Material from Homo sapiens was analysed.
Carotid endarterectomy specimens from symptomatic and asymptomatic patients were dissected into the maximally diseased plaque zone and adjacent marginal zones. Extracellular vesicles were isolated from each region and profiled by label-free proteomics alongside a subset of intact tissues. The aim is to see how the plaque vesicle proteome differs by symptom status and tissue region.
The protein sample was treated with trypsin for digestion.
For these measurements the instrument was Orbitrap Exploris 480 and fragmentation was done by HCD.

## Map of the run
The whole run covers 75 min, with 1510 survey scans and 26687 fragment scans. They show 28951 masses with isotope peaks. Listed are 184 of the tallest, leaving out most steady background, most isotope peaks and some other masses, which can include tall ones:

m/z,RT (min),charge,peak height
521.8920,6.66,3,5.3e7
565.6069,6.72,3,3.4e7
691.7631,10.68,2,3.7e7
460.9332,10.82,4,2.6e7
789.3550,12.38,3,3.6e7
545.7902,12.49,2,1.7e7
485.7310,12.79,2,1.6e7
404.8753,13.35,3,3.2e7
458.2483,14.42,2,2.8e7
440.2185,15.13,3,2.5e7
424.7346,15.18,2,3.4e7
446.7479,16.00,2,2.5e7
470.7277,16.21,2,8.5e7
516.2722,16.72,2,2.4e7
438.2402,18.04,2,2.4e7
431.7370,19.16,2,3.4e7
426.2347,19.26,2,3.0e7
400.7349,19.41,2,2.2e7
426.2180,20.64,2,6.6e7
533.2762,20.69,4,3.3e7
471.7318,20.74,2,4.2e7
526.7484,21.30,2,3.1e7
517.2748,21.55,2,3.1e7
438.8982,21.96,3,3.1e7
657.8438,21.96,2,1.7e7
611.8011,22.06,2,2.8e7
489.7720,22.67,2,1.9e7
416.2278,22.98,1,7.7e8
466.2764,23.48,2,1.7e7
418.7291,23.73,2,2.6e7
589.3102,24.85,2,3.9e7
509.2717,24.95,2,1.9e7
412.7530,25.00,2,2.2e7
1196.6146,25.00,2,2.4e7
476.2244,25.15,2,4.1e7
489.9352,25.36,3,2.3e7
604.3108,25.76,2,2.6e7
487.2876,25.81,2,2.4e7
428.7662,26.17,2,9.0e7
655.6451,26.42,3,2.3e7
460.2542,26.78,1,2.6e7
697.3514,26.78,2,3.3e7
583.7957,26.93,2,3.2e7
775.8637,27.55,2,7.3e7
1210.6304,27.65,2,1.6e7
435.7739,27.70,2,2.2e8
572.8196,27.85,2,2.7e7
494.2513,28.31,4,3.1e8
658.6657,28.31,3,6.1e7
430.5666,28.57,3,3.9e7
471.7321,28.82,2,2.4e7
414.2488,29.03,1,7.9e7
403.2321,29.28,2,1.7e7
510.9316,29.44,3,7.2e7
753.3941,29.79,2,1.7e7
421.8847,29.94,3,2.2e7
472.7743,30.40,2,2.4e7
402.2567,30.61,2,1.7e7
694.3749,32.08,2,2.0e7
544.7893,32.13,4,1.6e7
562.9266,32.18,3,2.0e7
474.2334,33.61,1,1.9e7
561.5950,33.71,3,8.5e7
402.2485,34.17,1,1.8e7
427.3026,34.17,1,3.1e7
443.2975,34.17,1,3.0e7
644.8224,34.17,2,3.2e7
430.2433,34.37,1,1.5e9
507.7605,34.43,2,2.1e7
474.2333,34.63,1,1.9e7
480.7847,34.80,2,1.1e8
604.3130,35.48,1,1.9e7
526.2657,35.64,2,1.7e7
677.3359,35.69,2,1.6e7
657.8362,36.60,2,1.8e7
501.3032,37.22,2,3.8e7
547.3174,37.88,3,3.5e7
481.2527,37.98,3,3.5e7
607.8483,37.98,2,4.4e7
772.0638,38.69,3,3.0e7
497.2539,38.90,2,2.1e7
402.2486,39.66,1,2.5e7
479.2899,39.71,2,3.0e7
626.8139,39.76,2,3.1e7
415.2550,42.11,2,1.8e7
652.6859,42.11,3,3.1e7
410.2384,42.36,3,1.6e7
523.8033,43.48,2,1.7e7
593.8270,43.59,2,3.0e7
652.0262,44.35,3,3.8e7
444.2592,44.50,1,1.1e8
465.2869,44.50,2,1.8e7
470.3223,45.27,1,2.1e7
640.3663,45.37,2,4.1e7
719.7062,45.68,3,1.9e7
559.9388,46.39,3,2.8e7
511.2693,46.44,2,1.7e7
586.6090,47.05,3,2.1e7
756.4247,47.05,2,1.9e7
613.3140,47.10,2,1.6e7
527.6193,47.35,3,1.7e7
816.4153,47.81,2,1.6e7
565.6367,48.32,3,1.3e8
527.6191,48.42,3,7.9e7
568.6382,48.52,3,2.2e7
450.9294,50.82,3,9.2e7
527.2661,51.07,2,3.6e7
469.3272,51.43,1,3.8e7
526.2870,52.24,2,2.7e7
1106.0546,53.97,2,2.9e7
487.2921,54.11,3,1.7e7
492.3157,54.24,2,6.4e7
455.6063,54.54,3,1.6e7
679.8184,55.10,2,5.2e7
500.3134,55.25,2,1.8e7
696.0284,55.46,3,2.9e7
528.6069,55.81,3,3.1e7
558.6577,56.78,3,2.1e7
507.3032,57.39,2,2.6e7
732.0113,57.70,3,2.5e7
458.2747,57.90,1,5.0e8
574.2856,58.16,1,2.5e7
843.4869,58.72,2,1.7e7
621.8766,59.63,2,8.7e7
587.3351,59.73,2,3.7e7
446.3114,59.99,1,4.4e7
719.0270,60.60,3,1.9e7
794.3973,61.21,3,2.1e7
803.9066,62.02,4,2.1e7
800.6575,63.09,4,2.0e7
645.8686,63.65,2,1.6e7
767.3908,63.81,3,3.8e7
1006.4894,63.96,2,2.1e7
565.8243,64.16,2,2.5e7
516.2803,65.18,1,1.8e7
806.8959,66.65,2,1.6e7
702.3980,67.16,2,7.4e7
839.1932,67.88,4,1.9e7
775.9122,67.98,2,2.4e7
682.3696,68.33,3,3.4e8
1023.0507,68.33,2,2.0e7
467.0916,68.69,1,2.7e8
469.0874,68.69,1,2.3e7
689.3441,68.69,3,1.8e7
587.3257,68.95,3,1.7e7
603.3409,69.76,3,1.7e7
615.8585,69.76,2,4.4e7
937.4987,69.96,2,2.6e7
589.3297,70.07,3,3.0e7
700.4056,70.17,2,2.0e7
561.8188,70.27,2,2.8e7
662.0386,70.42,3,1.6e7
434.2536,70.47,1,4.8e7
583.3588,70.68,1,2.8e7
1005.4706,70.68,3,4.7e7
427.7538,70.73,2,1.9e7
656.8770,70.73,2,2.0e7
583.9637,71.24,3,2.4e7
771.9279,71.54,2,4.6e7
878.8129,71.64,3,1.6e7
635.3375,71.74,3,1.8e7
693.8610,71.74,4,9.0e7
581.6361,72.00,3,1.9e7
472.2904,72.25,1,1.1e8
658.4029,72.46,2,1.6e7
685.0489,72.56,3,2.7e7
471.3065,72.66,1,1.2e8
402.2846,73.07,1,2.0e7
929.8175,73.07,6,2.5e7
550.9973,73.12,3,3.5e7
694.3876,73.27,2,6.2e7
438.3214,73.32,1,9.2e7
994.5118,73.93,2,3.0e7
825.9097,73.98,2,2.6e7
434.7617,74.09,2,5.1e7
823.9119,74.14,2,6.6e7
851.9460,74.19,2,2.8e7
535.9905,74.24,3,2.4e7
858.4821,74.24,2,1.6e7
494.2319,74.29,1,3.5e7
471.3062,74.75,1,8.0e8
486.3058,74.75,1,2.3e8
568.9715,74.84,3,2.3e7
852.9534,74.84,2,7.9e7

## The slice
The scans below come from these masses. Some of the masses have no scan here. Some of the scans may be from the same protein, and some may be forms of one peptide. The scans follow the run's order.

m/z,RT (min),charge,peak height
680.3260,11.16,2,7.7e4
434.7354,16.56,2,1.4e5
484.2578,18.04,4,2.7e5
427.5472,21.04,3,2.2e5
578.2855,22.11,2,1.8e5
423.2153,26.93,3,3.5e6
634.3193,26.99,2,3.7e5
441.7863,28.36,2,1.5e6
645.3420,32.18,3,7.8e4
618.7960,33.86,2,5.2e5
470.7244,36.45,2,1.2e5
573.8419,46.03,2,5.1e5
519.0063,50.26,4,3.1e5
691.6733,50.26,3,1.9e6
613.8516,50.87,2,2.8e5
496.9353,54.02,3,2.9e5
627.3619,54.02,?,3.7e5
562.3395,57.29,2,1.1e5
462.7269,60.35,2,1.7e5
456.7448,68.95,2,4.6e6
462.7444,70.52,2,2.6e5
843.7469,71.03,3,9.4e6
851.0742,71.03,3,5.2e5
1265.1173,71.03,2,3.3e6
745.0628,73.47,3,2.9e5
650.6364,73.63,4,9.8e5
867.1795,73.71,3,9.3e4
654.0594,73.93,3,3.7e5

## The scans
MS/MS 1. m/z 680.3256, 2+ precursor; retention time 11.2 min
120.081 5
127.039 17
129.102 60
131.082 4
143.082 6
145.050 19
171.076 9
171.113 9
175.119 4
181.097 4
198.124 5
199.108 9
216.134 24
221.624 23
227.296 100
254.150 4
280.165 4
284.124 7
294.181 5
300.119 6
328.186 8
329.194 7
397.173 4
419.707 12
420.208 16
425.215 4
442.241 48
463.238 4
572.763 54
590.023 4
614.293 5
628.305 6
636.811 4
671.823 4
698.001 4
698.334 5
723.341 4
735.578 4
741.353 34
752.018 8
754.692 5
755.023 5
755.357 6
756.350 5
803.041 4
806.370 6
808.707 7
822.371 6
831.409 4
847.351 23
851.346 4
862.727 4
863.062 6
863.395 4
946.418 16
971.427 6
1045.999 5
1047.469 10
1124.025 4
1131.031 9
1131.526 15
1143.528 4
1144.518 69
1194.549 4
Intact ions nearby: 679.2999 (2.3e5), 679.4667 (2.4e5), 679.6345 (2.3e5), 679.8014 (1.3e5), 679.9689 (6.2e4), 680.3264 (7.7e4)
Assigned peaks:
* 294.181 = y2+ +FK
* 847.351 = y7+
* 946.418 = y8+ +V
* 1047.469 = y9+ +T
* 1144.518 = y10+ +P
* 572.763 = y10++
* 636.811 = y11++ +K
* 216.134 = b2+ +SK
* 129.102 = y1-H2O+
* 198.124 = b2-H2O+
* 199.108 = b2-NH3+
* 120.081 = Imm-F
Candidate peptides:
- SKPTVSSSM[+31.9898]EFK: very likely, 85%
From: Apolipoprotein B-100 (APOB, P04114)

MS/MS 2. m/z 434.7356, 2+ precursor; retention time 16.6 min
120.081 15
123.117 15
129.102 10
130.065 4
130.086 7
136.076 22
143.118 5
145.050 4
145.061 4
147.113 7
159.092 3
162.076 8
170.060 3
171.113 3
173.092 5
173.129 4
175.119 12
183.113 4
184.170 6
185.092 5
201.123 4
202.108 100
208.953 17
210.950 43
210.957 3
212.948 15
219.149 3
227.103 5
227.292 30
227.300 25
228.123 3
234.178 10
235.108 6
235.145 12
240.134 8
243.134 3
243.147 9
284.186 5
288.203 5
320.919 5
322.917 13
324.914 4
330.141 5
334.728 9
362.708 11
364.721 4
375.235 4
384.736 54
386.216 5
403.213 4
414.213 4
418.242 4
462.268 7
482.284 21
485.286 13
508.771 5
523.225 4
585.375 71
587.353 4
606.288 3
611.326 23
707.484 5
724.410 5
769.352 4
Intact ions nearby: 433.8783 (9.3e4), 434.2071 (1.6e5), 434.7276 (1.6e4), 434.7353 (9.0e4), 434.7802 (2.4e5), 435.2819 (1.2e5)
Assigned peaks:
* 175.119 = y1+ +R
* 288.203 = y2+ +L
* 482.284 = y4+ +GH
* 611.326 = y5+ +E
* 724.410 = y6+ +L
* 362.708 = y6++
* 145.061 = b2+ +GS
* 240.134 = b3-H2O+
Candidate peptides:
- GSLEGHLR: likely, 75%
From: Apolipoprotein B-100 (APOB, P04114), if the peptide is right

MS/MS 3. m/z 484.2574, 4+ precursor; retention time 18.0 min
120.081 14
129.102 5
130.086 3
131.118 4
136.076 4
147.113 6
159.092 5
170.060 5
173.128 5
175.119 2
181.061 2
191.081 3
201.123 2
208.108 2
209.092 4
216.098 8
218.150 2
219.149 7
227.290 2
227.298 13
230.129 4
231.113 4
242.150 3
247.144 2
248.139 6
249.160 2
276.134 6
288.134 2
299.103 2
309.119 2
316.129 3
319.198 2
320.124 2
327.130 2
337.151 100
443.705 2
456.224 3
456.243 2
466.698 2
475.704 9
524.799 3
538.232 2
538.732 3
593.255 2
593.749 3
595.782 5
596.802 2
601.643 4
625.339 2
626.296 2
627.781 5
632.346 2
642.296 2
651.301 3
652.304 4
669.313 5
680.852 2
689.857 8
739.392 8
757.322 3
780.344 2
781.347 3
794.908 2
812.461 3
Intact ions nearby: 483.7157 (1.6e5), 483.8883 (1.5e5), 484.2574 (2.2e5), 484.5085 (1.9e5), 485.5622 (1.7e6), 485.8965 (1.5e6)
Assigned peaks:
* 147.113 = y1+ +K
* 218.150 = y2+ +A
* 319.198 = y3+ +T
* 812.461 = y8+
* 524.799 = y10++ +HV
* 632.346 = y12++ +SQ
* 689.857 = y13++ +D
* 739.392 = y14++ +V
* 242.150 = b2+ +IQ
* 129.102 = y1-H2O+
* 130.086 = y1-NH3+
* 201.123 = y2-NH3+
* 680.852 = y13-H2O++
* 794.908 = y15-NH3++
Candidate peptides:
- IQSQVDSQHVGHSVLTAK: very likely, 90%
From: Apolipoprotein B-100 (APOB, P04114)

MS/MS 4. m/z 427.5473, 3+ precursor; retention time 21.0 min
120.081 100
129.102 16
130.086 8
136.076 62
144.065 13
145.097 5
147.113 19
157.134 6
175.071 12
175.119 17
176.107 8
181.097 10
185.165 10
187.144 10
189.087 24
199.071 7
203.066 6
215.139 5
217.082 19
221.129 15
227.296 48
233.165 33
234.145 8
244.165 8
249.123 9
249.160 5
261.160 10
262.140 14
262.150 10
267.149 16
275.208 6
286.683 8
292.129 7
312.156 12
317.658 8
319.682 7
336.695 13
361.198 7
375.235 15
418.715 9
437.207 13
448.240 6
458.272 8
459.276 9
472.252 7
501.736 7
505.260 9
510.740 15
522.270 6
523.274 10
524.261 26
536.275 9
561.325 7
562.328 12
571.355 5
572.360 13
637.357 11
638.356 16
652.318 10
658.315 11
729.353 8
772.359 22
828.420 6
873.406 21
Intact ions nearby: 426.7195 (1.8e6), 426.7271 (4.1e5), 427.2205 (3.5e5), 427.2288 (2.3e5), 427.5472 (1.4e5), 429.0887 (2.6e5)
Assigned peaks:
* 147.113 = y1+ +K
* 234.145 = y2+ +S
* 472.252 = y4+ +HT
* 658.315 = y6+ +GE
* 772.359 = y7+ +N
* 873.406 = y8+ +T
* 437.207 = y8++
* 510.740 = y9++ +F
* 261.160 = b2+ +LF
* 129.102 = y1-H2O+
* 130.086 = y1-NH3+
* 501.736 = y9-H2O++
* 233.165 = a2+
* 120.081 = Imm-F
Candidate peptides:
- LFFTNGEHTSK: near certain, 99%
From: Apolipoprotein B-100 (APOB, P04114)

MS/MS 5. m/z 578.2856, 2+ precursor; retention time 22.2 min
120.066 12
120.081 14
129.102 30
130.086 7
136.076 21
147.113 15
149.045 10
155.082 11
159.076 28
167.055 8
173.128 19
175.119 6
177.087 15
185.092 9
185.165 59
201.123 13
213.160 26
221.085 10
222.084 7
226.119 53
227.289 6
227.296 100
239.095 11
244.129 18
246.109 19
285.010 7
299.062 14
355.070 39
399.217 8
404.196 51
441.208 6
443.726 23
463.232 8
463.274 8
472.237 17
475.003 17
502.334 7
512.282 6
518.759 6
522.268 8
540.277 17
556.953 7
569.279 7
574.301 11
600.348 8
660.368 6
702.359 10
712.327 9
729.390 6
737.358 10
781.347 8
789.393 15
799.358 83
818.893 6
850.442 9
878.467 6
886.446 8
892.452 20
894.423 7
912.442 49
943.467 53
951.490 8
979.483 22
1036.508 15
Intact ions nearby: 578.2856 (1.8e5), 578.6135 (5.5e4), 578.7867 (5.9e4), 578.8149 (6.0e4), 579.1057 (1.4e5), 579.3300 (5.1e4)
Assigned peaks:
* 120.066 = y1+ +T
* 177.087 = y2+ +G
* 712.327 = y6+
* 799.358 = y7+ +S
* 912.442 = y8+ +L
* 244.129 = b3+ +GSV
* 600.348 = b6+ +LSR
* 729.390 = b7+ +E
* 892.452 = b8+ +Y
* 979.483 = b9+ +S
* 1036.508 = b10+ +G
* 518.759 = b10++
* 159.076 = y2-H2O+
* 246.109 = y3-H2O+
* 781.347 = y7-H2O+
* 226.119 = b3-H2O+
* 951.490 = a9+
* 569.279 = precursor-H2O++
* 136.076 = Imm-Y
Candidate peptides:
- GSVLSREYSGT: near certain, 99%
From: Apolipoprotein B-100 (APOB, P04114)

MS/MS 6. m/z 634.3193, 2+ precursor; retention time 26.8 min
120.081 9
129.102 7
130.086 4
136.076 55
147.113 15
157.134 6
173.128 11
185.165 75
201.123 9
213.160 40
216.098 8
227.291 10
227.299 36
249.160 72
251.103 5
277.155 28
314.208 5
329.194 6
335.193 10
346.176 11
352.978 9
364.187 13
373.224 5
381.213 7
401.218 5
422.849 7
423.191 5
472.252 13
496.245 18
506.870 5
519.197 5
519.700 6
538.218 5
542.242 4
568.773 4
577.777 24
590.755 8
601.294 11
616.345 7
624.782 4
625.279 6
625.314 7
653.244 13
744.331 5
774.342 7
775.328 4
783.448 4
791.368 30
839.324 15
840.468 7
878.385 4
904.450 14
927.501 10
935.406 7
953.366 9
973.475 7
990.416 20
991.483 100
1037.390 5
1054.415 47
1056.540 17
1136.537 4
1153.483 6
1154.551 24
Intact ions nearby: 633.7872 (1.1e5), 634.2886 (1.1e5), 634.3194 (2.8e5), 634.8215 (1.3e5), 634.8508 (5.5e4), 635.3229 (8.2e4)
Assigned peaks:
* 147.113 = y1+ +K
* 335.193 = y3+ +ST
* 472.252 = y4+ +H
* 601.294 = y5+ +E
* 791.368 = y6+ +W[+3.9949]
* 904.450 = y7+ +L
* 991.483 = y8+ +S
* 496.245 = y8++
* 1154.551 = y9+ +Y
* 577.777 = y9++
* 277.155 = b2+ +IY
* 364.187 = b3+ +S
* 129.102 = y1-H2O+
* 130.086 = y1-NH3+
* 774.342 = y6-NH3+
* 973.475 = y8-H2O+
* 1136.537 = y9-H2O+
* 568.773 = y9-H2O++
* 346.176 = b3-H2O+
* 249.160 = a2+
* 625.314 = precursor-H2O++
* 173.128 = int. SL-CO
* 201.123 = int. SL
* 251.103 = int. YS
* 136.076 = Imm-Y
Candidate peptides:
- IYSLW[+3.9949]EHSTK: very likely, 90%
From: Apolipoprotein B-100 (APOB, P04114)

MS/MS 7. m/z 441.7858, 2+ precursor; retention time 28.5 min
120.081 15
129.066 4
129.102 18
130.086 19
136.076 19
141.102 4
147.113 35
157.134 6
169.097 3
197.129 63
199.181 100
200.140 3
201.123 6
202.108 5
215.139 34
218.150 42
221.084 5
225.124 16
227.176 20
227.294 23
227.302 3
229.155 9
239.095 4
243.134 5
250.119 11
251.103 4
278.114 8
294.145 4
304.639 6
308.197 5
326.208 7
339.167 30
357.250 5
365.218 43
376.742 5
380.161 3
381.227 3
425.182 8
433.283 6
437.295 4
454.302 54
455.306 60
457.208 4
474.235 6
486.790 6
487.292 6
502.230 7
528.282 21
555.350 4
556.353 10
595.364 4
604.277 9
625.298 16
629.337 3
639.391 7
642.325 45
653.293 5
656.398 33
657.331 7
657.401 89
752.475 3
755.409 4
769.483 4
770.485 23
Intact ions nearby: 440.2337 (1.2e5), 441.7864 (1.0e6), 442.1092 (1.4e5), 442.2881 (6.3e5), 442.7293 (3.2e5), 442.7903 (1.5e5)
Assigned peaks:
* 147.113 = y1+ +K
* 357.250 = y3+ +PL
* 454.302 = y4+ +P
* 555.350 = y5+ +T
* 656.398 = y6+ +T
* 769.483 = y7+ +I
* 227.176 = b2+ +II
* 129.102 = y1-H2O+
* 130.086 = y1-NH3+
* 199.181 = a2+
* 308.197 = int. PPL
Candidate peptides:
- IITTPPLK: near certain, 99%
From: Apolipoprotein B-100 (APOB, P04114)

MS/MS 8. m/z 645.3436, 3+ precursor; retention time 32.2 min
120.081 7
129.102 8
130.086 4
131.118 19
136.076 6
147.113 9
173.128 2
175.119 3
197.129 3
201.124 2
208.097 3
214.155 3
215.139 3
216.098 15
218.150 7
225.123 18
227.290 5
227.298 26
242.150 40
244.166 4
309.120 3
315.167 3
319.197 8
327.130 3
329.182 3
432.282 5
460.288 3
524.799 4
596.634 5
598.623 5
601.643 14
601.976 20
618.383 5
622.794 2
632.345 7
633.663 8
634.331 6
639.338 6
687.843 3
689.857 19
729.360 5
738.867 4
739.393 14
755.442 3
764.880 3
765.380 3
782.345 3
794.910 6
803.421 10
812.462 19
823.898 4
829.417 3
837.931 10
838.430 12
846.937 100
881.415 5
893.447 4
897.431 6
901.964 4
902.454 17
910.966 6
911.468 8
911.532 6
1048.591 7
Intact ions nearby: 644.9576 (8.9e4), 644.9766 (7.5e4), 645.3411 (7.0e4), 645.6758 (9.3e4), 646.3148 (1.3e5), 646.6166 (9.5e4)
The same neutral mass as scan 3, at another charge, but 14 min later. Recurring here: that scan's y1+, y2+, y3+, y8+, y10++, y12++, y13++ and y14++.
Assigned peaks:
* 147.113 = y1+ +K
* 218.150 = y2+ +A
* 319.197 = y3+ +T
* 432.282 = y4+ +L
* 618.383 = y6+ +SV
* 755.442 = y7+ +H
* 812.462 = y8+ +G
* 911.532 = y9+ +V
* 1048.591 = y10+ +H
* 524.799 = y10++
* 632.345 = y12++ +SQ
* 689.857 = y13++ +D
* 739.393 = y14++ +V
* 803.421 = y15++ +Q
* 846.937 = y16++ +S
* 910.966 = y17++ +Q
* 242.150 = b2+ +IQ
* 329.182 = b3+ +S
* 129.102 = y1-H2O+
* 130.086 = y1-NH3+
* 201.124 = y2-NH3+
* 794.910 = y15-NH3++
* 837.931 = y16-H2O++
* 838.430 = y16-NH3++
* 901.964 = y17-H2O++
* 902.454 = y17-NH3++
* 225.123 = b2-NH3+
* 214.155 = a2+
* 639.338 = precursor-H2O+++
* 197.129 = int. LT-H2O
* 215.139 = int. LT
* 216.098 = int. QS
* 315.167 = int. SQV
* 911.468 = y17++ isotope
Candidate peptides:
- IQSQVDSQHVGHSVLTAK: near certain, 99%
From: Apolipoprotein B-100 (APOB, P04114)

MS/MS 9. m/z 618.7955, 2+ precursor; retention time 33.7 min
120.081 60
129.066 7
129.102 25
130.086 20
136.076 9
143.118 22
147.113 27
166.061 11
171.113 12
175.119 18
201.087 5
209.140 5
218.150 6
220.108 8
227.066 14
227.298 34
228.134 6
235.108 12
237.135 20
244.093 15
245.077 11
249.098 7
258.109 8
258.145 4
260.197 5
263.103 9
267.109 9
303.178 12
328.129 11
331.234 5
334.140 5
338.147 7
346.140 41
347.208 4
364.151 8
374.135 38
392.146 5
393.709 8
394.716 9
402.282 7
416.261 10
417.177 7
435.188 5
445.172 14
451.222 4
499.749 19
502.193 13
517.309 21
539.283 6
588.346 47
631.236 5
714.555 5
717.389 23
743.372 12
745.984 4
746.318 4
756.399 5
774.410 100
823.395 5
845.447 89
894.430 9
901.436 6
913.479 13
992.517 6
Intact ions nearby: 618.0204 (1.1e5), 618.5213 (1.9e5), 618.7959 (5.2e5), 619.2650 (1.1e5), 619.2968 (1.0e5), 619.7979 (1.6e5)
Assigned peaks:
* 175.119 = y1+ +R
* 303.178 = y2+ +Q
* 416.261 = y3+ +L
* 517.309 = y4+ +T
* 588.346 = y5+ +A
* 717.389 = y6+ +E
* 774.410 = y7+ +G
* 845.447 = y8+ +A
* 992.517 = y9+ +F
* 245.077 = b2+ +EN[+0.9840]
* 392.146 = b3+ +F
* 756.399 = y7-H2O+
* 227.066 = b2-H2O+
* 374.135 = b3-H2O+
* 445.172 = b4-H2O+
* 502.193 = b5-H2O+
* 631.236 = b6-H2O+
* 364.151 = a3+
* 129.066 = int. AG
* 201.087 = int. EA
* 235.108 = int. N[+0.9840]F-CO
* 258.109 = int. AGE
* 263.103 = int. N[+0.9840]F
* 334.140 = int. N[+0.9840]FA
* 120.081 = Imm-F
Candidate peptides:
- EN[+0.9840]FAGEATLQR: very likely, 95%
From: Apolipoprotein B-100 (APOB, P04114)

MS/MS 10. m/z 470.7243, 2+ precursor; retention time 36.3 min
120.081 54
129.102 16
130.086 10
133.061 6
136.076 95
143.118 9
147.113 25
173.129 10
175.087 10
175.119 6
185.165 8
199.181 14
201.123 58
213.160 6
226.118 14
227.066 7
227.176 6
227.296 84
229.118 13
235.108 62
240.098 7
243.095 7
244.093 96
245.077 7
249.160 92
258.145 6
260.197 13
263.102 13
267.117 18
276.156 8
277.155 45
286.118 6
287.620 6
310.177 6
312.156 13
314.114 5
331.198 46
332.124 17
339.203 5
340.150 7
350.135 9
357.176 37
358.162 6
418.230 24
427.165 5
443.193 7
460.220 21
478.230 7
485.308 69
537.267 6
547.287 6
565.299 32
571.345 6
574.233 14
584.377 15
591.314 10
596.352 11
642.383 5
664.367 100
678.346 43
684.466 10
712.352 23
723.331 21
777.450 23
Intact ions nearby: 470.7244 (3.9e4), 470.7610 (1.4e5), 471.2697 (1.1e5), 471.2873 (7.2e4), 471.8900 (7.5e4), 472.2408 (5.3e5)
Assigned peaks:
* 147.113 = y1+ +K
* 276.156 = y2+ +E
* 478.230 = y3+ +W[+15.9949]
* 591.314 = y4+ +L
* 678.346 = y5+ +S
* 263.102 = b2+ +DF
* 350.135 = b3+ +S
* 129.102 = y1-H2O+
* 130.086 = y1-NH3+
* 258.145 = y2-H2O+
* 460.220 = y3-H2O+
* 332.124 = b3-H2O+
* 235.108 = a2+
* 120.081 = Imm-F
Candidate peptides:
- DFSLW[+15.9949]EK: likely, 75%
From: Apolipoprotein B-100 (APOB, P04114), if the peptide is right

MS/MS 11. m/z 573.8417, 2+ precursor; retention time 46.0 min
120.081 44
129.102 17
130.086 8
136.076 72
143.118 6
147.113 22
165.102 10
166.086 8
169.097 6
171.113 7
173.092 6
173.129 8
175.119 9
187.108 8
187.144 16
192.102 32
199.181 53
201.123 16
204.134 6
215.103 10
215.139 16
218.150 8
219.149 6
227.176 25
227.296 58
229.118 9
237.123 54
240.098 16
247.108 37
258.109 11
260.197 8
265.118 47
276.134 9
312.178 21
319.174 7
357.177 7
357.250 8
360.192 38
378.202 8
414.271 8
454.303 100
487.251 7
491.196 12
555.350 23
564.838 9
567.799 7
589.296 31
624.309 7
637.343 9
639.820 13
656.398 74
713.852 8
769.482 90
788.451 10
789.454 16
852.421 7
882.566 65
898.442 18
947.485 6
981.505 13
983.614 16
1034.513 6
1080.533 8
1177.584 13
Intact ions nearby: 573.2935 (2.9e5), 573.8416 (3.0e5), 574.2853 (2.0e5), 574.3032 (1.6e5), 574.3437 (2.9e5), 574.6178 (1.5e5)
Compared with scan 7, this peptide measures about 264.11 Da heavier. Recurring here: scan 7's y1+, y3+, y4+, y5+, y6+ and y7+.
Assigned peaks:
* 147.113 = y1+ +K
* 260.197 = y2+ +L
* 357.250 = y3+ +P
* 454.303 = y4+ +P
* 555.350 = y5+ +T
* 656.398 = y6+ +T
* 769.482 = y7+ +I
* 882.566 = y8+ +I
* 983.614 = y9+ +T
* 265.118 = b2+ +YT
* 378.202 = b3+ +I
* 129.102 = y1-H2O+
* 130.086 = y1-NH3+
* 247.108 = b2-H2O+
* 360.192 = b3-H2O+
* 237.123 = a2+
* 564.838 = precursor-H2O++
* 187.144 = int. TI-CO
* 199.181 = int. II-CO
* 215.139 = int. TI
* 227.176 = int. II
* 136.076 = Imm-Y
Candidate peptides:
- YTIITTPPLK: near certain, 99%
From: Apolipoprotein B-100 (APOB, P04114)

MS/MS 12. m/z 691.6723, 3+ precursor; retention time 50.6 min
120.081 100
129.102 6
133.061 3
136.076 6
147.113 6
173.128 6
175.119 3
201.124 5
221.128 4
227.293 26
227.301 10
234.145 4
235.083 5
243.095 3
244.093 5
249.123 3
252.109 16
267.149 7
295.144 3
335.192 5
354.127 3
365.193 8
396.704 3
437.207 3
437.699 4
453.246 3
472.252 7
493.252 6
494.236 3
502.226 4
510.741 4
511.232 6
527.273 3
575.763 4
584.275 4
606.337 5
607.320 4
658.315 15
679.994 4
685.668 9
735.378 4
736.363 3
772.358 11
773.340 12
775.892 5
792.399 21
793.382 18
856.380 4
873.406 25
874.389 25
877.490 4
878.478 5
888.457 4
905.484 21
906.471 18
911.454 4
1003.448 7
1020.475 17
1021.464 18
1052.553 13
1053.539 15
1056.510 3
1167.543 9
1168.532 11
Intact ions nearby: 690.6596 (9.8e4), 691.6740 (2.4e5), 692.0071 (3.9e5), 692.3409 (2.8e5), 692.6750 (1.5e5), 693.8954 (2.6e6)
Compared with scan 4, the neutral mass is about 792.38 Da heavier. Shared peaks include that scan's y1+, y2+, y4+ and y6+.
Assigned peaks:
* 147.113 = y1+ +K
* 234.145 = y2+ +S
* 335.192 = y3+ +T
* 472.252 = y4+ +H
* 658.315 = y6+ +GE
* 773.340 = y7+ +N[+0.9840]
* 874.389 = y8+ +T
* 437.699 = y8++
* 1021.464 = y9+ +F
* 511.232 = y9++
* 1168.532 = y10+ +F
* 911.454 = y16++
* 252.109 = b2+ +NH
* 365.193 = b3+ +L
* 493.252 = b4+ +Q
* 606.337 = b5+ +L
* 735.378 = b6+ +E
* 792.399 = b7+ +G
* 396.704 = b7++
* 905.484 = b8+ +L
* 453.246 = b8++
* 1052.553 = b9+ +F
* 129.102 = y1-H2O+
* 856.380 = y8-H2O+
* 1003.448 = y9-H2O+
* 502.226 = y9-H2O++
* 575.763 = y10-H2O++
* 235.083 = b2-NH3+
* 888.457 = b8-NH3+
* 877.490 = a8+
* 685.668 = precursor-H2O+++
* 221.128 = int. FT-CO
* 249.123 = int. FT
* 267.149 = int. FF-CO
* 295.144 = int. FF
* 120.081 = Imm-F
Candidate peptides:
- NHLQLEGLFFTN[+0.9840]GEHTSK: very likely, 95%
From: Apolipoprotein B-100 (APOB, P04114)

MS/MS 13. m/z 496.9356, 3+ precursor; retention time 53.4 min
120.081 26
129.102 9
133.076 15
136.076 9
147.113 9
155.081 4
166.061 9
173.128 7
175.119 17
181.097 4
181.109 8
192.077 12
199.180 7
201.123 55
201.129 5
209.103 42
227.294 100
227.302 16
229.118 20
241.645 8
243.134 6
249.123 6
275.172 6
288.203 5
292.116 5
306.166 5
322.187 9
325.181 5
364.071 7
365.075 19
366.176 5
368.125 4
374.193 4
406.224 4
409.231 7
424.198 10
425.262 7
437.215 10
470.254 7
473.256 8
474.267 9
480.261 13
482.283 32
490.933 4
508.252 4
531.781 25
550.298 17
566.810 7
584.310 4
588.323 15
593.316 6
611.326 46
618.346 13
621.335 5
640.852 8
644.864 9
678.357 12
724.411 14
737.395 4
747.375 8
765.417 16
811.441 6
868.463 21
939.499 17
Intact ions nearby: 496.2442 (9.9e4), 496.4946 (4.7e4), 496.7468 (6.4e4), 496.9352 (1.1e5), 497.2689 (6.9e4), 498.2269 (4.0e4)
Assigned peaks:
* 175.119 = y1+ +R
* 288.203 = y2+ +L
* 425.262 = y3+ +H
* 482.283 = y4+ +G
* 241.645 = y4++
* 611.326 = y5+ +E
* 306.166 = y5++
* 724.411 = y6+ +L
* 811.441 = y7+ +S
* 406.224 = y7++
* 868.463 = y8+ +G
* 939.499 = y9+ +A
* 470.254 = y9++
* 584.310 = y11++ +DI
* 640.852 = y12++ +L
* 473.256 = y13+++ +H
* 209.103 = b2+ +AH
* 322.187 = b3+ +L
* 437.215 = b4+ +D
* 550.298 = b5+ +I
* 621.335 = b6+ +A
* 678.357 = b7+ +G
* 593.316 = y5-H2O+
* 747.375 = b8-H2O+
* 374.193 = b8-H2O++
* 181.109 = a2+
* 490.933 = precursor-H2O+++
* 366.176 = int. HLD
Candidate peptides:
- AHLDIAGSLEGHLR: near certain, 99%
From: Apolipoprotein B-100 (APOB, P04114)

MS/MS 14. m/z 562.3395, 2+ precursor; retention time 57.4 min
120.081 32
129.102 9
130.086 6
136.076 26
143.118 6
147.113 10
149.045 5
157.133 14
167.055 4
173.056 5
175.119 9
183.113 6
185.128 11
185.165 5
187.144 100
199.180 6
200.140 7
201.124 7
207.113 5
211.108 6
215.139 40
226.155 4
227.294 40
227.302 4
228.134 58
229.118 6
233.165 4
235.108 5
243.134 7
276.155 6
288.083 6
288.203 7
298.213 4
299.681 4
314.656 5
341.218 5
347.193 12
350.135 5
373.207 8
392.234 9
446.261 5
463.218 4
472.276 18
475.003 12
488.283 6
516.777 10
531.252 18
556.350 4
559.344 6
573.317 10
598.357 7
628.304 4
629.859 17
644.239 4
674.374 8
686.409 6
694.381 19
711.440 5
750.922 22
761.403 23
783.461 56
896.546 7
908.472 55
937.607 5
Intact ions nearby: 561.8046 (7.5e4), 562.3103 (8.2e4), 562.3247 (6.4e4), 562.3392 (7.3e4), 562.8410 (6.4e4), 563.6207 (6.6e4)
Assigned peaks:
* 147.113 = y1+ +K
* 472.276 = y4+ +PEV
* 686.409 = y6+ +TL
* 783.461 = y7+ +P
* 392.234 = y7++
* 896.546 = y8+ +L
* 228.134 = b2+ +LN
* 341.218 = b3+ +L
* 129.102 = y1-H2O+
* 130.086 = y1-NH3+
* 211.108 = b2-NH3+
* 200.140 = a2+
Candidate peptides:
- LNLPTLPEVK: near certain, 98%
From: Apolipoprotein B-100 (APOB, P04114)

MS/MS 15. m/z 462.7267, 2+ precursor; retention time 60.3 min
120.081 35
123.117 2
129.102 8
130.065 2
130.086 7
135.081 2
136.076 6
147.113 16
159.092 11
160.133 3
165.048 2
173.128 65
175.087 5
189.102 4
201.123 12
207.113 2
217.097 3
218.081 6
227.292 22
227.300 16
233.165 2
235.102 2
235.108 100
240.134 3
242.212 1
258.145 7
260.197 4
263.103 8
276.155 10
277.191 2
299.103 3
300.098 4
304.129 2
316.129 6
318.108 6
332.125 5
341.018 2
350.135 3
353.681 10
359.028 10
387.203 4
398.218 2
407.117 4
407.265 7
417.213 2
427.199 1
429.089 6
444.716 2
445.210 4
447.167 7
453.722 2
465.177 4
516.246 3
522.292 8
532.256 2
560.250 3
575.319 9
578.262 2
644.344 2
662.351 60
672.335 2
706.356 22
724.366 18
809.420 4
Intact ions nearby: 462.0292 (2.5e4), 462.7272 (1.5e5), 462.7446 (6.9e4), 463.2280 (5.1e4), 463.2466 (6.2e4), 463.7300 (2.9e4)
Assigned peaks:
* 147.113 = y1+ +K
* 276.155 = y2+ +E
* 575.319 = y4+ +LW
* 662.351 = y5+ +S
* 809.420 = y6+ +F
* 263.103 = b2+ +DF
* 350.135 = b3+ +S
* 129.102 = y1-H2O+
* 130.086 = y1-NH3+
* 258.145 = y2-H2O+
* 644.344 = y5-H2O+
* 332.125 = b3-H2O+
* 445.210 = b4-H2O+
* 235.108 = a2+
* 453.722 = precursor-H2O++
* 173.128 = int. SL-CO
* 201.123 = int. SL
* 316.129 = int. WE
* 387.203 = int. SLW
* 516.246 = int. SLWE
* 120.081 = Imm-F
* 159.092 = Imm-W
Candidate peptides:
- DFSLWEK: near certain, 99%
From: Apolipoprotein B-100 (APOB, P04114)

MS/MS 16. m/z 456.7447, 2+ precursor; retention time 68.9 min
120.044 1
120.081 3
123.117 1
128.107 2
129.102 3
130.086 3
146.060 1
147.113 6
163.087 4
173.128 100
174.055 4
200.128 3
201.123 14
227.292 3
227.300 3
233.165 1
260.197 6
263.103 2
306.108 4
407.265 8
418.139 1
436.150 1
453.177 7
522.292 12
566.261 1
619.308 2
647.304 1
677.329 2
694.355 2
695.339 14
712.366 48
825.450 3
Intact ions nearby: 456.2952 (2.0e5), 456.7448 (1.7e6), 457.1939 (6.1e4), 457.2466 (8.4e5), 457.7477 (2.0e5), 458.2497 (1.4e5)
Assigned peaks:
* 147.113 = y1+ +K
* 260.197 = y2+ +L
* 407.265 = y3+ +F
* 522.292 = y4+ +D
* 712.366 = y5+ +W[+3.9949]
* 825.450 = y6+ +L
* 201.123 = b2+ +SL
* 129.102 = y1-H2O+
* 130.086 = y1-NH3+
* 694.355 = y5-H2O+
* 695.339 = y5-NH3+
* 173.128 = a2+
* 263.103 = int. DF
* 306.108 = int. W[+3.9949]D
* 453.177 = int. W[+3.9949]DF
* 566.261 = int. LW[+3.9949]DF
* 120.081 = Imm-F
Candidate peptides:
- SLW[+3.9949]DFLK: very likely, 90%
From: Apolipoprotein B-100 (APOB, P04114)

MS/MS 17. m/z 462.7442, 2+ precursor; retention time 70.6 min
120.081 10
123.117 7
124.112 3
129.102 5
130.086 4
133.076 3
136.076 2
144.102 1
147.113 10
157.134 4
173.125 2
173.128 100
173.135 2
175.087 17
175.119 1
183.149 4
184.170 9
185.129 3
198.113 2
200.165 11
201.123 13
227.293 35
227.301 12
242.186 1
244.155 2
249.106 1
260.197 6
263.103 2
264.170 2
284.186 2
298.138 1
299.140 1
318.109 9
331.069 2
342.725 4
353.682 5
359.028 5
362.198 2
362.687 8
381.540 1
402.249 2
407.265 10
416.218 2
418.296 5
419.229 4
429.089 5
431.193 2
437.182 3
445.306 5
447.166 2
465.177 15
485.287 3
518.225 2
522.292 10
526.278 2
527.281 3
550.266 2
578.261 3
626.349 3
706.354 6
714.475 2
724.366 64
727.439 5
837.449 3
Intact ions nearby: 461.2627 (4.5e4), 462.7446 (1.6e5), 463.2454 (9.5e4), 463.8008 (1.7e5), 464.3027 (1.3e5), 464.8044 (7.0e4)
Compared with scan 16, this peptide measures about 12.00 Da heavier. Recurring here: that scan's b2+, y1+, y2+, y3+ and y4+. Moved by the same mass: that scan's y5+ to 724.366, y6+ to 837.449.
Assigned peaks:
* 147.113 = y1+ +K
* 260.197 = y2+ +L
* 407.265 = y3+ +F
* 522.292 = y4+ +D
* 724.366 = y5+ +W[+15.9949]
* 362.687 = y5++
* 837.449 = y6+ +L
* 419.229 = y6++
* 201.123 = b2+ +SL
* 518.225 = b4+ +W[+15.9949]D
* 129.102 = y1-H2O+
* 130.086 = y1-NH3+
* 242.186 = y2-H2O+
* 706.354 = y5-H2O+
* 353.682 = y5-H2O++
* 173.128 = a2+
* 263.103 = int. DF
* 318.109 = int. W[+15.9949]D
* 431.193 = int. LW[+15.9949]D
* 465.177 = int. W[+15.9949]DF
* 578.261 = int. LW[+15.9949]DF
* 120.081 = Imm-F
Candidate peptides:
- SLW[+15.9949]DFLK: very likely, 90%
From: Apolipoprotein B-100 (APOB, P04114)

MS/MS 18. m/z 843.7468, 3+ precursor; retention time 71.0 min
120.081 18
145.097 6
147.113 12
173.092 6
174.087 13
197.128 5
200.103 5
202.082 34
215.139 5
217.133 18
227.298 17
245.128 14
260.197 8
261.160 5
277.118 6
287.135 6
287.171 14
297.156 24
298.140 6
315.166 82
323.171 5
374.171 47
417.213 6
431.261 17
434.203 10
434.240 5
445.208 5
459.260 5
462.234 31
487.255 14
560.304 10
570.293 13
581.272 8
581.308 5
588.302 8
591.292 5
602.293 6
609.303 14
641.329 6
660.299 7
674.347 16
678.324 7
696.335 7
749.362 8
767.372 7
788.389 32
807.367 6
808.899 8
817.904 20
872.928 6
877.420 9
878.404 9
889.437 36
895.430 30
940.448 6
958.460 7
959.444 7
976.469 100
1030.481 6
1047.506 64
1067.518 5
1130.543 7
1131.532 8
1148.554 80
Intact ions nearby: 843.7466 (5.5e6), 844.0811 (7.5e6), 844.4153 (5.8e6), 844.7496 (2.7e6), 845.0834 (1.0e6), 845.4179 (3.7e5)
Assigned peaks:
* 147.113 = y1+ +K
* 260.197 = y2+ +L
* 431.261 = y4+ +GN
* 560.304 = y5+ +E
* 674.347 = y6+ +N
* 788.389 = y7+ +N
* 889.437 = y8+ +T
* 976.469 = y9+ +S
* 1047.506 = y10+ +A
* 1148.554 = y11+ +T
* 817.904 = y15++
* 202.082 = b2+ +NS
* 315.166 = b3+ +L
* 462.234 = b4+ +F
* 609.303 = b5+ +F
* 696.335 = b6+ +S
* 767.372 = b7+ +A
* 895.430 = b8+ +Q
* 958.460 = y9-H2O+
* 959.444 = y9-NH3+
* 1030.481 = y10-NH3+
* 1130.543 = y11-H2O+
* 1131.532 = y11-NH3+
* 808.899 = y15-H2O++
* 872.928 = y16-H2O++
* 297.156 = b3-H2O+
* 298.140 = b3-NH3+
* 445.208 = b4-NH3+
* 591.292 = b5-H2O+
* 678.324 = b6-H2O+
* 749.362 = b7-H2O+
* 877.420 = b8-H2O+
* 878.404 = b8-NH3+
* 174.087 = a2+
* 287.171 = a3+
* 434.240 = a4+
* 581.308 = a5+
* 145.097 = int. TA-CO
* 173.092 = int. TA
* 197.128 = int. IT-H2O
* 200.103 = int. AQ
* 215.139 = int. IT
* 217.133 = int. PF-CO
* 245.128 = int. PF
* 261.160 = int. LF
* 277.118 = int. FE
* 287.135 = int. SAQ
* 374.171 = int. PFE
* 434.203 = int. FSAQ
* 487.255 = int. PFEI
* 588.302 = int. PFEIT
* 120.081 = Imm-F
Candidate peptides:
- NSLFFSAQPFEITASTNNEGNLK: near certain, 99%
From: Apolipoprotein B-100 (APOB, P04114)

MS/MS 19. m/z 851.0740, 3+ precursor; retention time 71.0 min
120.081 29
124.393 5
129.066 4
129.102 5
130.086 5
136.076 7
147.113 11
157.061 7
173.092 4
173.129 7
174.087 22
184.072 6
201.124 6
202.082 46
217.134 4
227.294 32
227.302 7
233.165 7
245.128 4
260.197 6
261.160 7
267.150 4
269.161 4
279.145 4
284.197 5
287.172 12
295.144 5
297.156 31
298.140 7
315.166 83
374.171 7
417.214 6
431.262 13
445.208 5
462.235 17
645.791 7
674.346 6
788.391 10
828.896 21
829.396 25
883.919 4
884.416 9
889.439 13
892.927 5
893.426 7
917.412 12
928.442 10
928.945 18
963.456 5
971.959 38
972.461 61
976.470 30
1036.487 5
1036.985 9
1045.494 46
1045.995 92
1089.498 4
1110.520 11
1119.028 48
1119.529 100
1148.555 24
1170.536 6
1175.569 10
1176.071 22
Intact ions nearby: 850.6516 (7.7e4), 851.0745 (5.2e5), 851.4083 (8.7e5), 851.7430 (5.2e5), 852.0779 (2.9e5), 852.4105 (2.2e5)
Relative to scan 18, this peptide measures about 21.98 Da heavier. Shared peaks include scan 18's y1+, y2+, y4+, y6+, y7+, y8+, y9+ and y11+. Shifted by that mass, divided by the ion's charge: scan 18's y15++ to 828.896.
Assigned peaks:
* 147.113 = y1+ +K
* 260.197 = y2+ +L
* 431.262 = y4+ +GN
* 674.346 = y6+ +NE
* 788.391 = y7+ +N
* 889.439 = y8+ +T
* 976.470 = y9+ +S
* 1148.555 = y11+ +TA
* 828.896 = y15++
* 892.927 = y16++ +Q
* 928.442 = y17++ +A
* 971.959 = y18++ +S
* 1045.494 = y19++ +F
* 1119.028 = y20++ +F
* 1175.569 = y21++ +L
* 202.082 = b2+ +NS
* 315.166 = b3+ +L
* 462.235 = b4+ +F
* 129.102 = y1-H2O+
* 130.086 = y1-NH3+
* 883.919 = y16-H2O++
* 884.416 = y16-NH3++
* 1036.487 = y19-H2O++
* 1036.985 = y19-NH3++
* 1110.520 = y20-NH3++
* 184.072 = b2-H2O+
* 297.156 = b3-H2O+
* 298.140 = b3-NH3+
* 445.208 = b4-NH3+
* 174.087 = a2+
* 287.172 = a3+
* 173.092 = int. TA
* 173.129 = int. SL-CO
* 201.124 = int. SL
* 217.134 = int. PF-CO
* 233.165 = int. LF-CO
* 245.128 = int. PF
* 261.160 = int. LF
* 267.150 = int. FF-CO
* 295.144 = int. FF
* 120.081 = Imm-F
* 829.396 = y15++ isotope
* 893.426 = y16++ isotope
* 928.945 = y17++ isotope
* 972.461 = y18++ isotope
* 1045.995 = y19++ isotope
* 1119.529 = y20++ isotope
* 1176.071 = y21++ isotope
Candidate peptides:
- NSLFFSAQPFEITASTNNEGNLK with a sodium ion in place of a proton (+21.982 Da); the site is not settled: very likely, 90%
From: Apolipoprotein B-100 (APOB, P04114)

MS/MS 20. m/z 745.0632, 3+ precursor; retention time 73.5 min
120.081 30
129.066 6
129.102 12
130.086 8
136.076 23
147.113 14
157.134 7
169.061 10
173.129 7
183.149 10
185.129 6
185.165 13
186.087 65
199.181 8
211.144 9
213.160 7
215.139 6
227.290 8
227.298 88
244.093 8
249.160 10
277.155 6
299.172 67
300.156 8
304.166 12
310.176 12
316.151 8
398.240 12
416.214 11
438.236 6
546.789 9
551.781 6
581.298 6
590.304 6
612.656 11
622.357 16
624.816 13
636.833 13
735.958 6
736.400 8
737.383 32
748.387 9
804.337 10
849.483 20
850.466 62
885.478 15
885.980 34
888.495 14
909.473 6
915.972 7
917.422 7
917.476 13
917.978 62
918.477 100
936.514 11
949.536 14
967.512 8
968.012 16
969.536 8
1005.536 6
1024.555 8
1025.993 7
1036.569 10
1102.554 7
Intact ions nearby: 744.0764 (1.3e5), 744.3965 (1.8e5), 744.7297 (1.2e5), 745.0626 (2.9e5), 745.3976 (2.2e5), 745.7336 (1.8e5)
Assigned peaks:
* 147.113 = y1+ +K
* 310.176 = y2+ +Y
* 438.236 = y3+ +Q
* 622.357 = y5+ +AL
* 737.383 = y6+ +D
* 850.466 = y7+ +I
* 949.536 = y8+ +V
* 1036.569 = y9+ +S
* 316.151 = b3+ +SDI
* 736.400 = b7+
* 849.483 = b8+ +L
* 936.514 = b9+ +S
* 129.102 = y1-H2O+
* 130.086 = y1-NH3+
* 1005.536 = b10-H2O+
* 546.789 = b11-H2O++
* 590.304 = b12-H2O++
* 300.156 = int. IDA
* 136.076 = Imm-Y
Candidate peptides:
- SDIVAHLLSSSSSVIDALQYK: near certain, 99%
From: Apolipoprotein B-100 (APOB, P04114)

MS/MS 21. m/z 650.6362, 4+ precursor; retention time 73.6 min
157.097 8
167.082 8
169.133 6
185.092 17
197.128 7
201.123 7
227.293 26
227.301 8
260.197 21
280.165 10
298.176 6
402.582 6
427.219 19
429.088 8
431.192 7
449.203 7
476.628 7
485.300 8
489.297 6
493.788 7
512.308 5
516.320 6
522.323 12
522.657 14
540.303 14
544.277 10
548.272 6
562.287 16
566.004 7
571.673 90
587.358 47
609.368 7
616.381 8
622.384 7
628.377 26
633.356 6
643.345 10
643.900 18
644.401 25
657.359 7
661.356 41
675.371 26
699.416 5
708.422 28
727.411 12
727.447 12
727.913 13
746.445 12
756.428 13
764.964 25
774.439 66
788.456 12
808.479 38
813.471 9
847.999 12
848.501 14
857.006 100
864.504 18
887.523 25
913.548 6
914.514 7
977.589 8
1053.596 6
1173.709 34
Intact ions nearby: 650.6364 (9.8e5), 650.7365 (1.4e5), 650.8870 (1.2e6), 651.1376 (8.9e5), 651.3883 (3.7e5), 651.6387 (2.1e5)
Assigned peaks:
* 260.197 = y2+ +LK
* 628.377 = y5+ +PRN[+0.9840]
* 727.447 = y6+ +V
* 864.504 = y7+ +H
* 977.589 = y8+ +L
* 489.297 = y8++
* 1173.709 = y10+ +PV
* 587.358 = y10++
* 643.900 = y11++ +L
* 708.422 = y12++ +E
* 764.964 = y13++ +L
* 808.479 = y14++ +S
* 857.006 = y15++ +P
* 571.673 = y15+++
* 913.548 = y16++ +L
* 609.368 = y16+++
* 197.128 = b2+ +VP
* 548.272 = b5+ +SYT
* 661.356 = b6+ +L
* 774.439 = b7+ +I
* 887.523 = b8+ +L
* 699.416 = y12-H2O++
* 847.999 = y15-H2O++
* 848.501 = y15-NH3++
* 643.345 = b6-H2O+
* 756.428 = b7-H2O+
* 1053.596 = b10-H2O+
* 169.133 = a2+
* 633.356 = a6+
* 746.445 = a7+
* 157.097 = int. PS-CO
* 167.082 = int. PS-H2O
* 185.092 = int. PS
* 201.123 = int. SL
* 280.165 = int. LPS-H2O
* 298.176 = int. LPS
* 427.219 = int. PSLE
* 449.203 = int. PSYT
* 540.303 = int. PSLEL
* 562.287 = int. PSYTL
* 675.371 = int. PSYTLI
* 644.401 = y11++ isotope
Candidate peptides:
- VPSYTLILPSLELPVLHVPRN[+0.9840]LK: very likely, 90%
- VPSYTLILPSLELPVLHVPR[+0.9840]NLK: long shot, 5%
From: Apolipoprotein B-100 (APOB, P04114)

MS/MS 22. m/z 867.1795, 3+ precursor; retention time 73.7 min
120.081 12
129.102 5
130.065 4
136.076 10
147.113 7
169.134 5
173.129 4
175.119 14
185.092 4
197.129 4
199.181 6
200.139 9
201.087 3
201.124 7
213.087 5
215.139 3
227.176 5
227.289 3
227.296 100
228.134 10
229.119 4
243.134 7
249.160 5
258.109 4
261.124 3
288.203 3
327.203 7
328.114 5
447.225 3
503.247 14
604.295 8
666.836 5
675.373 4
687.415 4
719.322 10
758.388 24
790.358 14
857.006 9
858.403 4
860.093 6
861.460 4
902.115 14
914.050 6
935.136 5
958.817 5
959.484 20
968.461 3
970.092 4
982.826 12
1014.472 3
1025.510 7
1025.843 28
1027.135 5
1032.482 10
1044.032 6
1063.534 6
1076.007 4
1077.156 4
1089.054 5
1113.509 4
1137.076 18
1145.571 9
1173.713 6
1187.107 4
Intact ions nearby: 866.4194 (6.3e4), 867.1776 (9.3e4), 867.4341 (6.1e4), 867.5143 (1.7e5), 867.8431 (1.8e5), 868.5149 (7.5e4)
Assigned peaks:
* 147.113 = y1+ +K
* 1173.713 = y10+
* 857.006 = y15++
* 970.092 = y17++ +IL
* 1077.156 = y19++ +TL
* 197.129 = b2+ +VP
* 447.225 = b4+ +SY
* 129.102 = y1-H2O+
* 169.134 = a2+
* 136.076 = Imm-Y
Candidate peptides:
- VPSYTLILPSLELPVLHVPRN[+0.9840]LK: toss-up, 45%
From: Apolipoprotein B-100 (APOB, P04114), if the peptide is right

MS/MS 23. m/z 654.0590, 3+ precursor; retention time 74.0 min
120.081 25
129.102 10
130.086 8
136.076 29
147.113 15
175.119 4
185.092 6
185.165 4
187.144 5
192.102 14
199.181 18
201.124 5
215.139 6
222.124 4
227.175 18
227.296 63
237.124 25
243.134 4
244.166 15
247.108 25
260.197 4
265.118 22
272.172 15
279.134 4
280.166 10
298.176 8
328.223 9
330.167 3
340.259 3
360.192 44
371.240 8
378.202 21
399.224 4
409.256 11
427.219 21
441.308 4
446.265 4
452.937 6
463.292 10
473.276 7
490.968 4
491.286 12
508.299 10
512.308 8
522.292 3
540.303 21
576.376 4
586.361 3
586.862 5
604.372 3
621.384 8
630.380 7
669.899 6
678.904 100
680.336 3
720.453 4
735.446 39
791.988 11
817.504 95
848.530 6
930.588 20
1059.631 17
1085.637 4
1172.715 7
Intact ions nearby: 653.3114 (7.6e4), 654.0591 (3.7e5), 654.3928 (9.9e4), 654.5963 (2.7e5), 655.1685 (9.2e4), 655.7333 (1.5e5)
Assigned peaks:
* 175.119 = y1+ +R
* 272.172 = y2+ +P
* 371.240 = y3+ +V
* 508.299 = y4+ +H
* 621.384 = y5+ +L
* 720.453 = y6+ +V
* 817.504 = y7+ +P
* 409.256 = y7++
* 930.588 = y8+ +L
* 1059.631 = y9+ +E
* 1172.715 = y10+ +L
* 586.862 = y10++
* 630.380 = y11++ +S
* 678.904 = y12++ +P
* 735.446 = y13++ +L
* 791.988 = y14++ +I
* 848.530 = y15++ +L
* 265.118 = b2+ +YT
* 378.202 = b3+ +L
* 491.286 = b4+ +I
* 604.372 = b5+ +L
* 669.899 = y12-H2O++
* 247.108 = b2-H2O+
* 360.192 = b3-H2O+
* 473.276 = b4-H2O+
* 586.361 = b5-H2O+
* 237.124 = a2+
* 463.292 = a4+
* 576.376 = a5+
* 185.092 = int. PS
* 187.144 = int. TL-CO
* 199.181 = int. LI-CO
* 201.124 = int. SL
* 215.139 = int. TL
* 227.175 = int. LI
* 243.134 = int. LE
* 280.166 = int. LPS-H2O
* 298.176 = int. LPS
* 328.223 = int. TLI
* 330.167 = int. SLE
* 340.259 = int. LIL
* 427.219 = int. PSLE
* 441.308 = int. TLIL
* 540.303 = int. PSLEL
* 136.076 = Imm-Y
Candidate peptides:
- YTLILPSLELPVLHVPR: near certain, 99%
From: Apolipoprotein B-100 (APOB, P04114)

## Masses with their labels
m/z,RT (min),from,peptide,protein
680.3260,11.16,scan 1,SKPTVSSSM[+31.9898]EFK,APOB
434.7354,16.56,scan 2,GSLEGHLR (uncertain),"APOB, if the peptide is right"
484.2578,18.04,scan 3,IQSQVDSQHVGHSVLTAK,APOB
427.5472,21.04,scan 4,LFFTNGEHTSK,APOB
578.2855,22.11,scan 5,GSVLSREYSGT,APOB
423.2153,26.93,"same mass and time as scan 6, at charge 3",IYSLW[+3.9949]EHSTK,APOB
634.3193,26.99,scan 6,IYSLW[+3.9949]EHSTK,APOB
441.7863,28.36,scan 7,IITTPPLK,APOB
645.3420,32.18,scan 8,IQSQVDSQHVGHSVLTAK,APOB
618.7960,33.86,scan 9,EN[+0.9840]FAGEATLQR,APOB
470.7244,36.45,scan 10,DFSLW[+15.9949]EK (uncertain),"APOB, if the peptide is right"
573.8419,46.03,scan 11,YTIITTPPLK,APOB
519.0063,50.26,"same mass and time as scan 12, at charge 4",NHLQLEGLFFTN[+0.9840]GEHTSK,APOB
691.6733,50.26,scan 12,NHLQLEGLFFTN[+0.9840]GEHTSK,APOB
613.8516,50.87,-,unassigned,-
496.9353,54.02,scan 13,AHLDIAGSLEGHLR,APOB
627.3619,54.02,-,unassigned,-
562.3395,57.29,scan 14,LNLPTLPEVK,APOB
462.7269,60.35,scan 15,DFSLWEK,APOB
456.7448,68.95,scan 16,SLW[+3.9949]DFLK,APOB
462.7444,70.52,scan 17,SLW[+15.9949]DFLK,APOB
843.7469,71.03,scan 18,NSLFFSAQPFEITASTNNEGNLK,APOB
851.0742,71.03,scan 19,"NSLFFSAQPFEITASTNNEGNLK plus a sodium ion in place of a proton (+21.982 Da), site not determined",APOB
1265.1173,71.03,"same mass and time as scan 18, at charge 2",NSLFFSAQPFEITASTNNEGNLK,APOB
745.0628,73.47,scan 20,SDIVAHLLSSSSSVIDALQYK,APOB
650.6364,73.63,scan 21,VPSYTLILPSLELPVLHVPRN[+0.9840]LK (site uncertain),APOB
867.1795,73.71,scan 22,VPSYTLILPSLELPVLHVPRN[+0.9840]LK (only a guess),"APOB, if the peptide is right"
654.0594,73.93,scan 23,YTLILPSLELPVLHVPR,APOB

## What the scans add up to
- Scans 1, 3, 4, 5, 6, 7, 8, 9, 11, 12, 13, 14, 15, 16, 17, 18, 19, 20, 21 and 23: 17 peptides of Apolipoprotein B-100 (APOB, P04114). These scans cover residues 2988-3005, 3035-3057, 3139-3155, 3292-3314, 3360-3380, 3450-3461, 3502-3512, 3548-3586, 3657-3670, 3683-3689 and 3781-3790 of its 4563 residues. Scans 2, 10 and 22 may belong here too.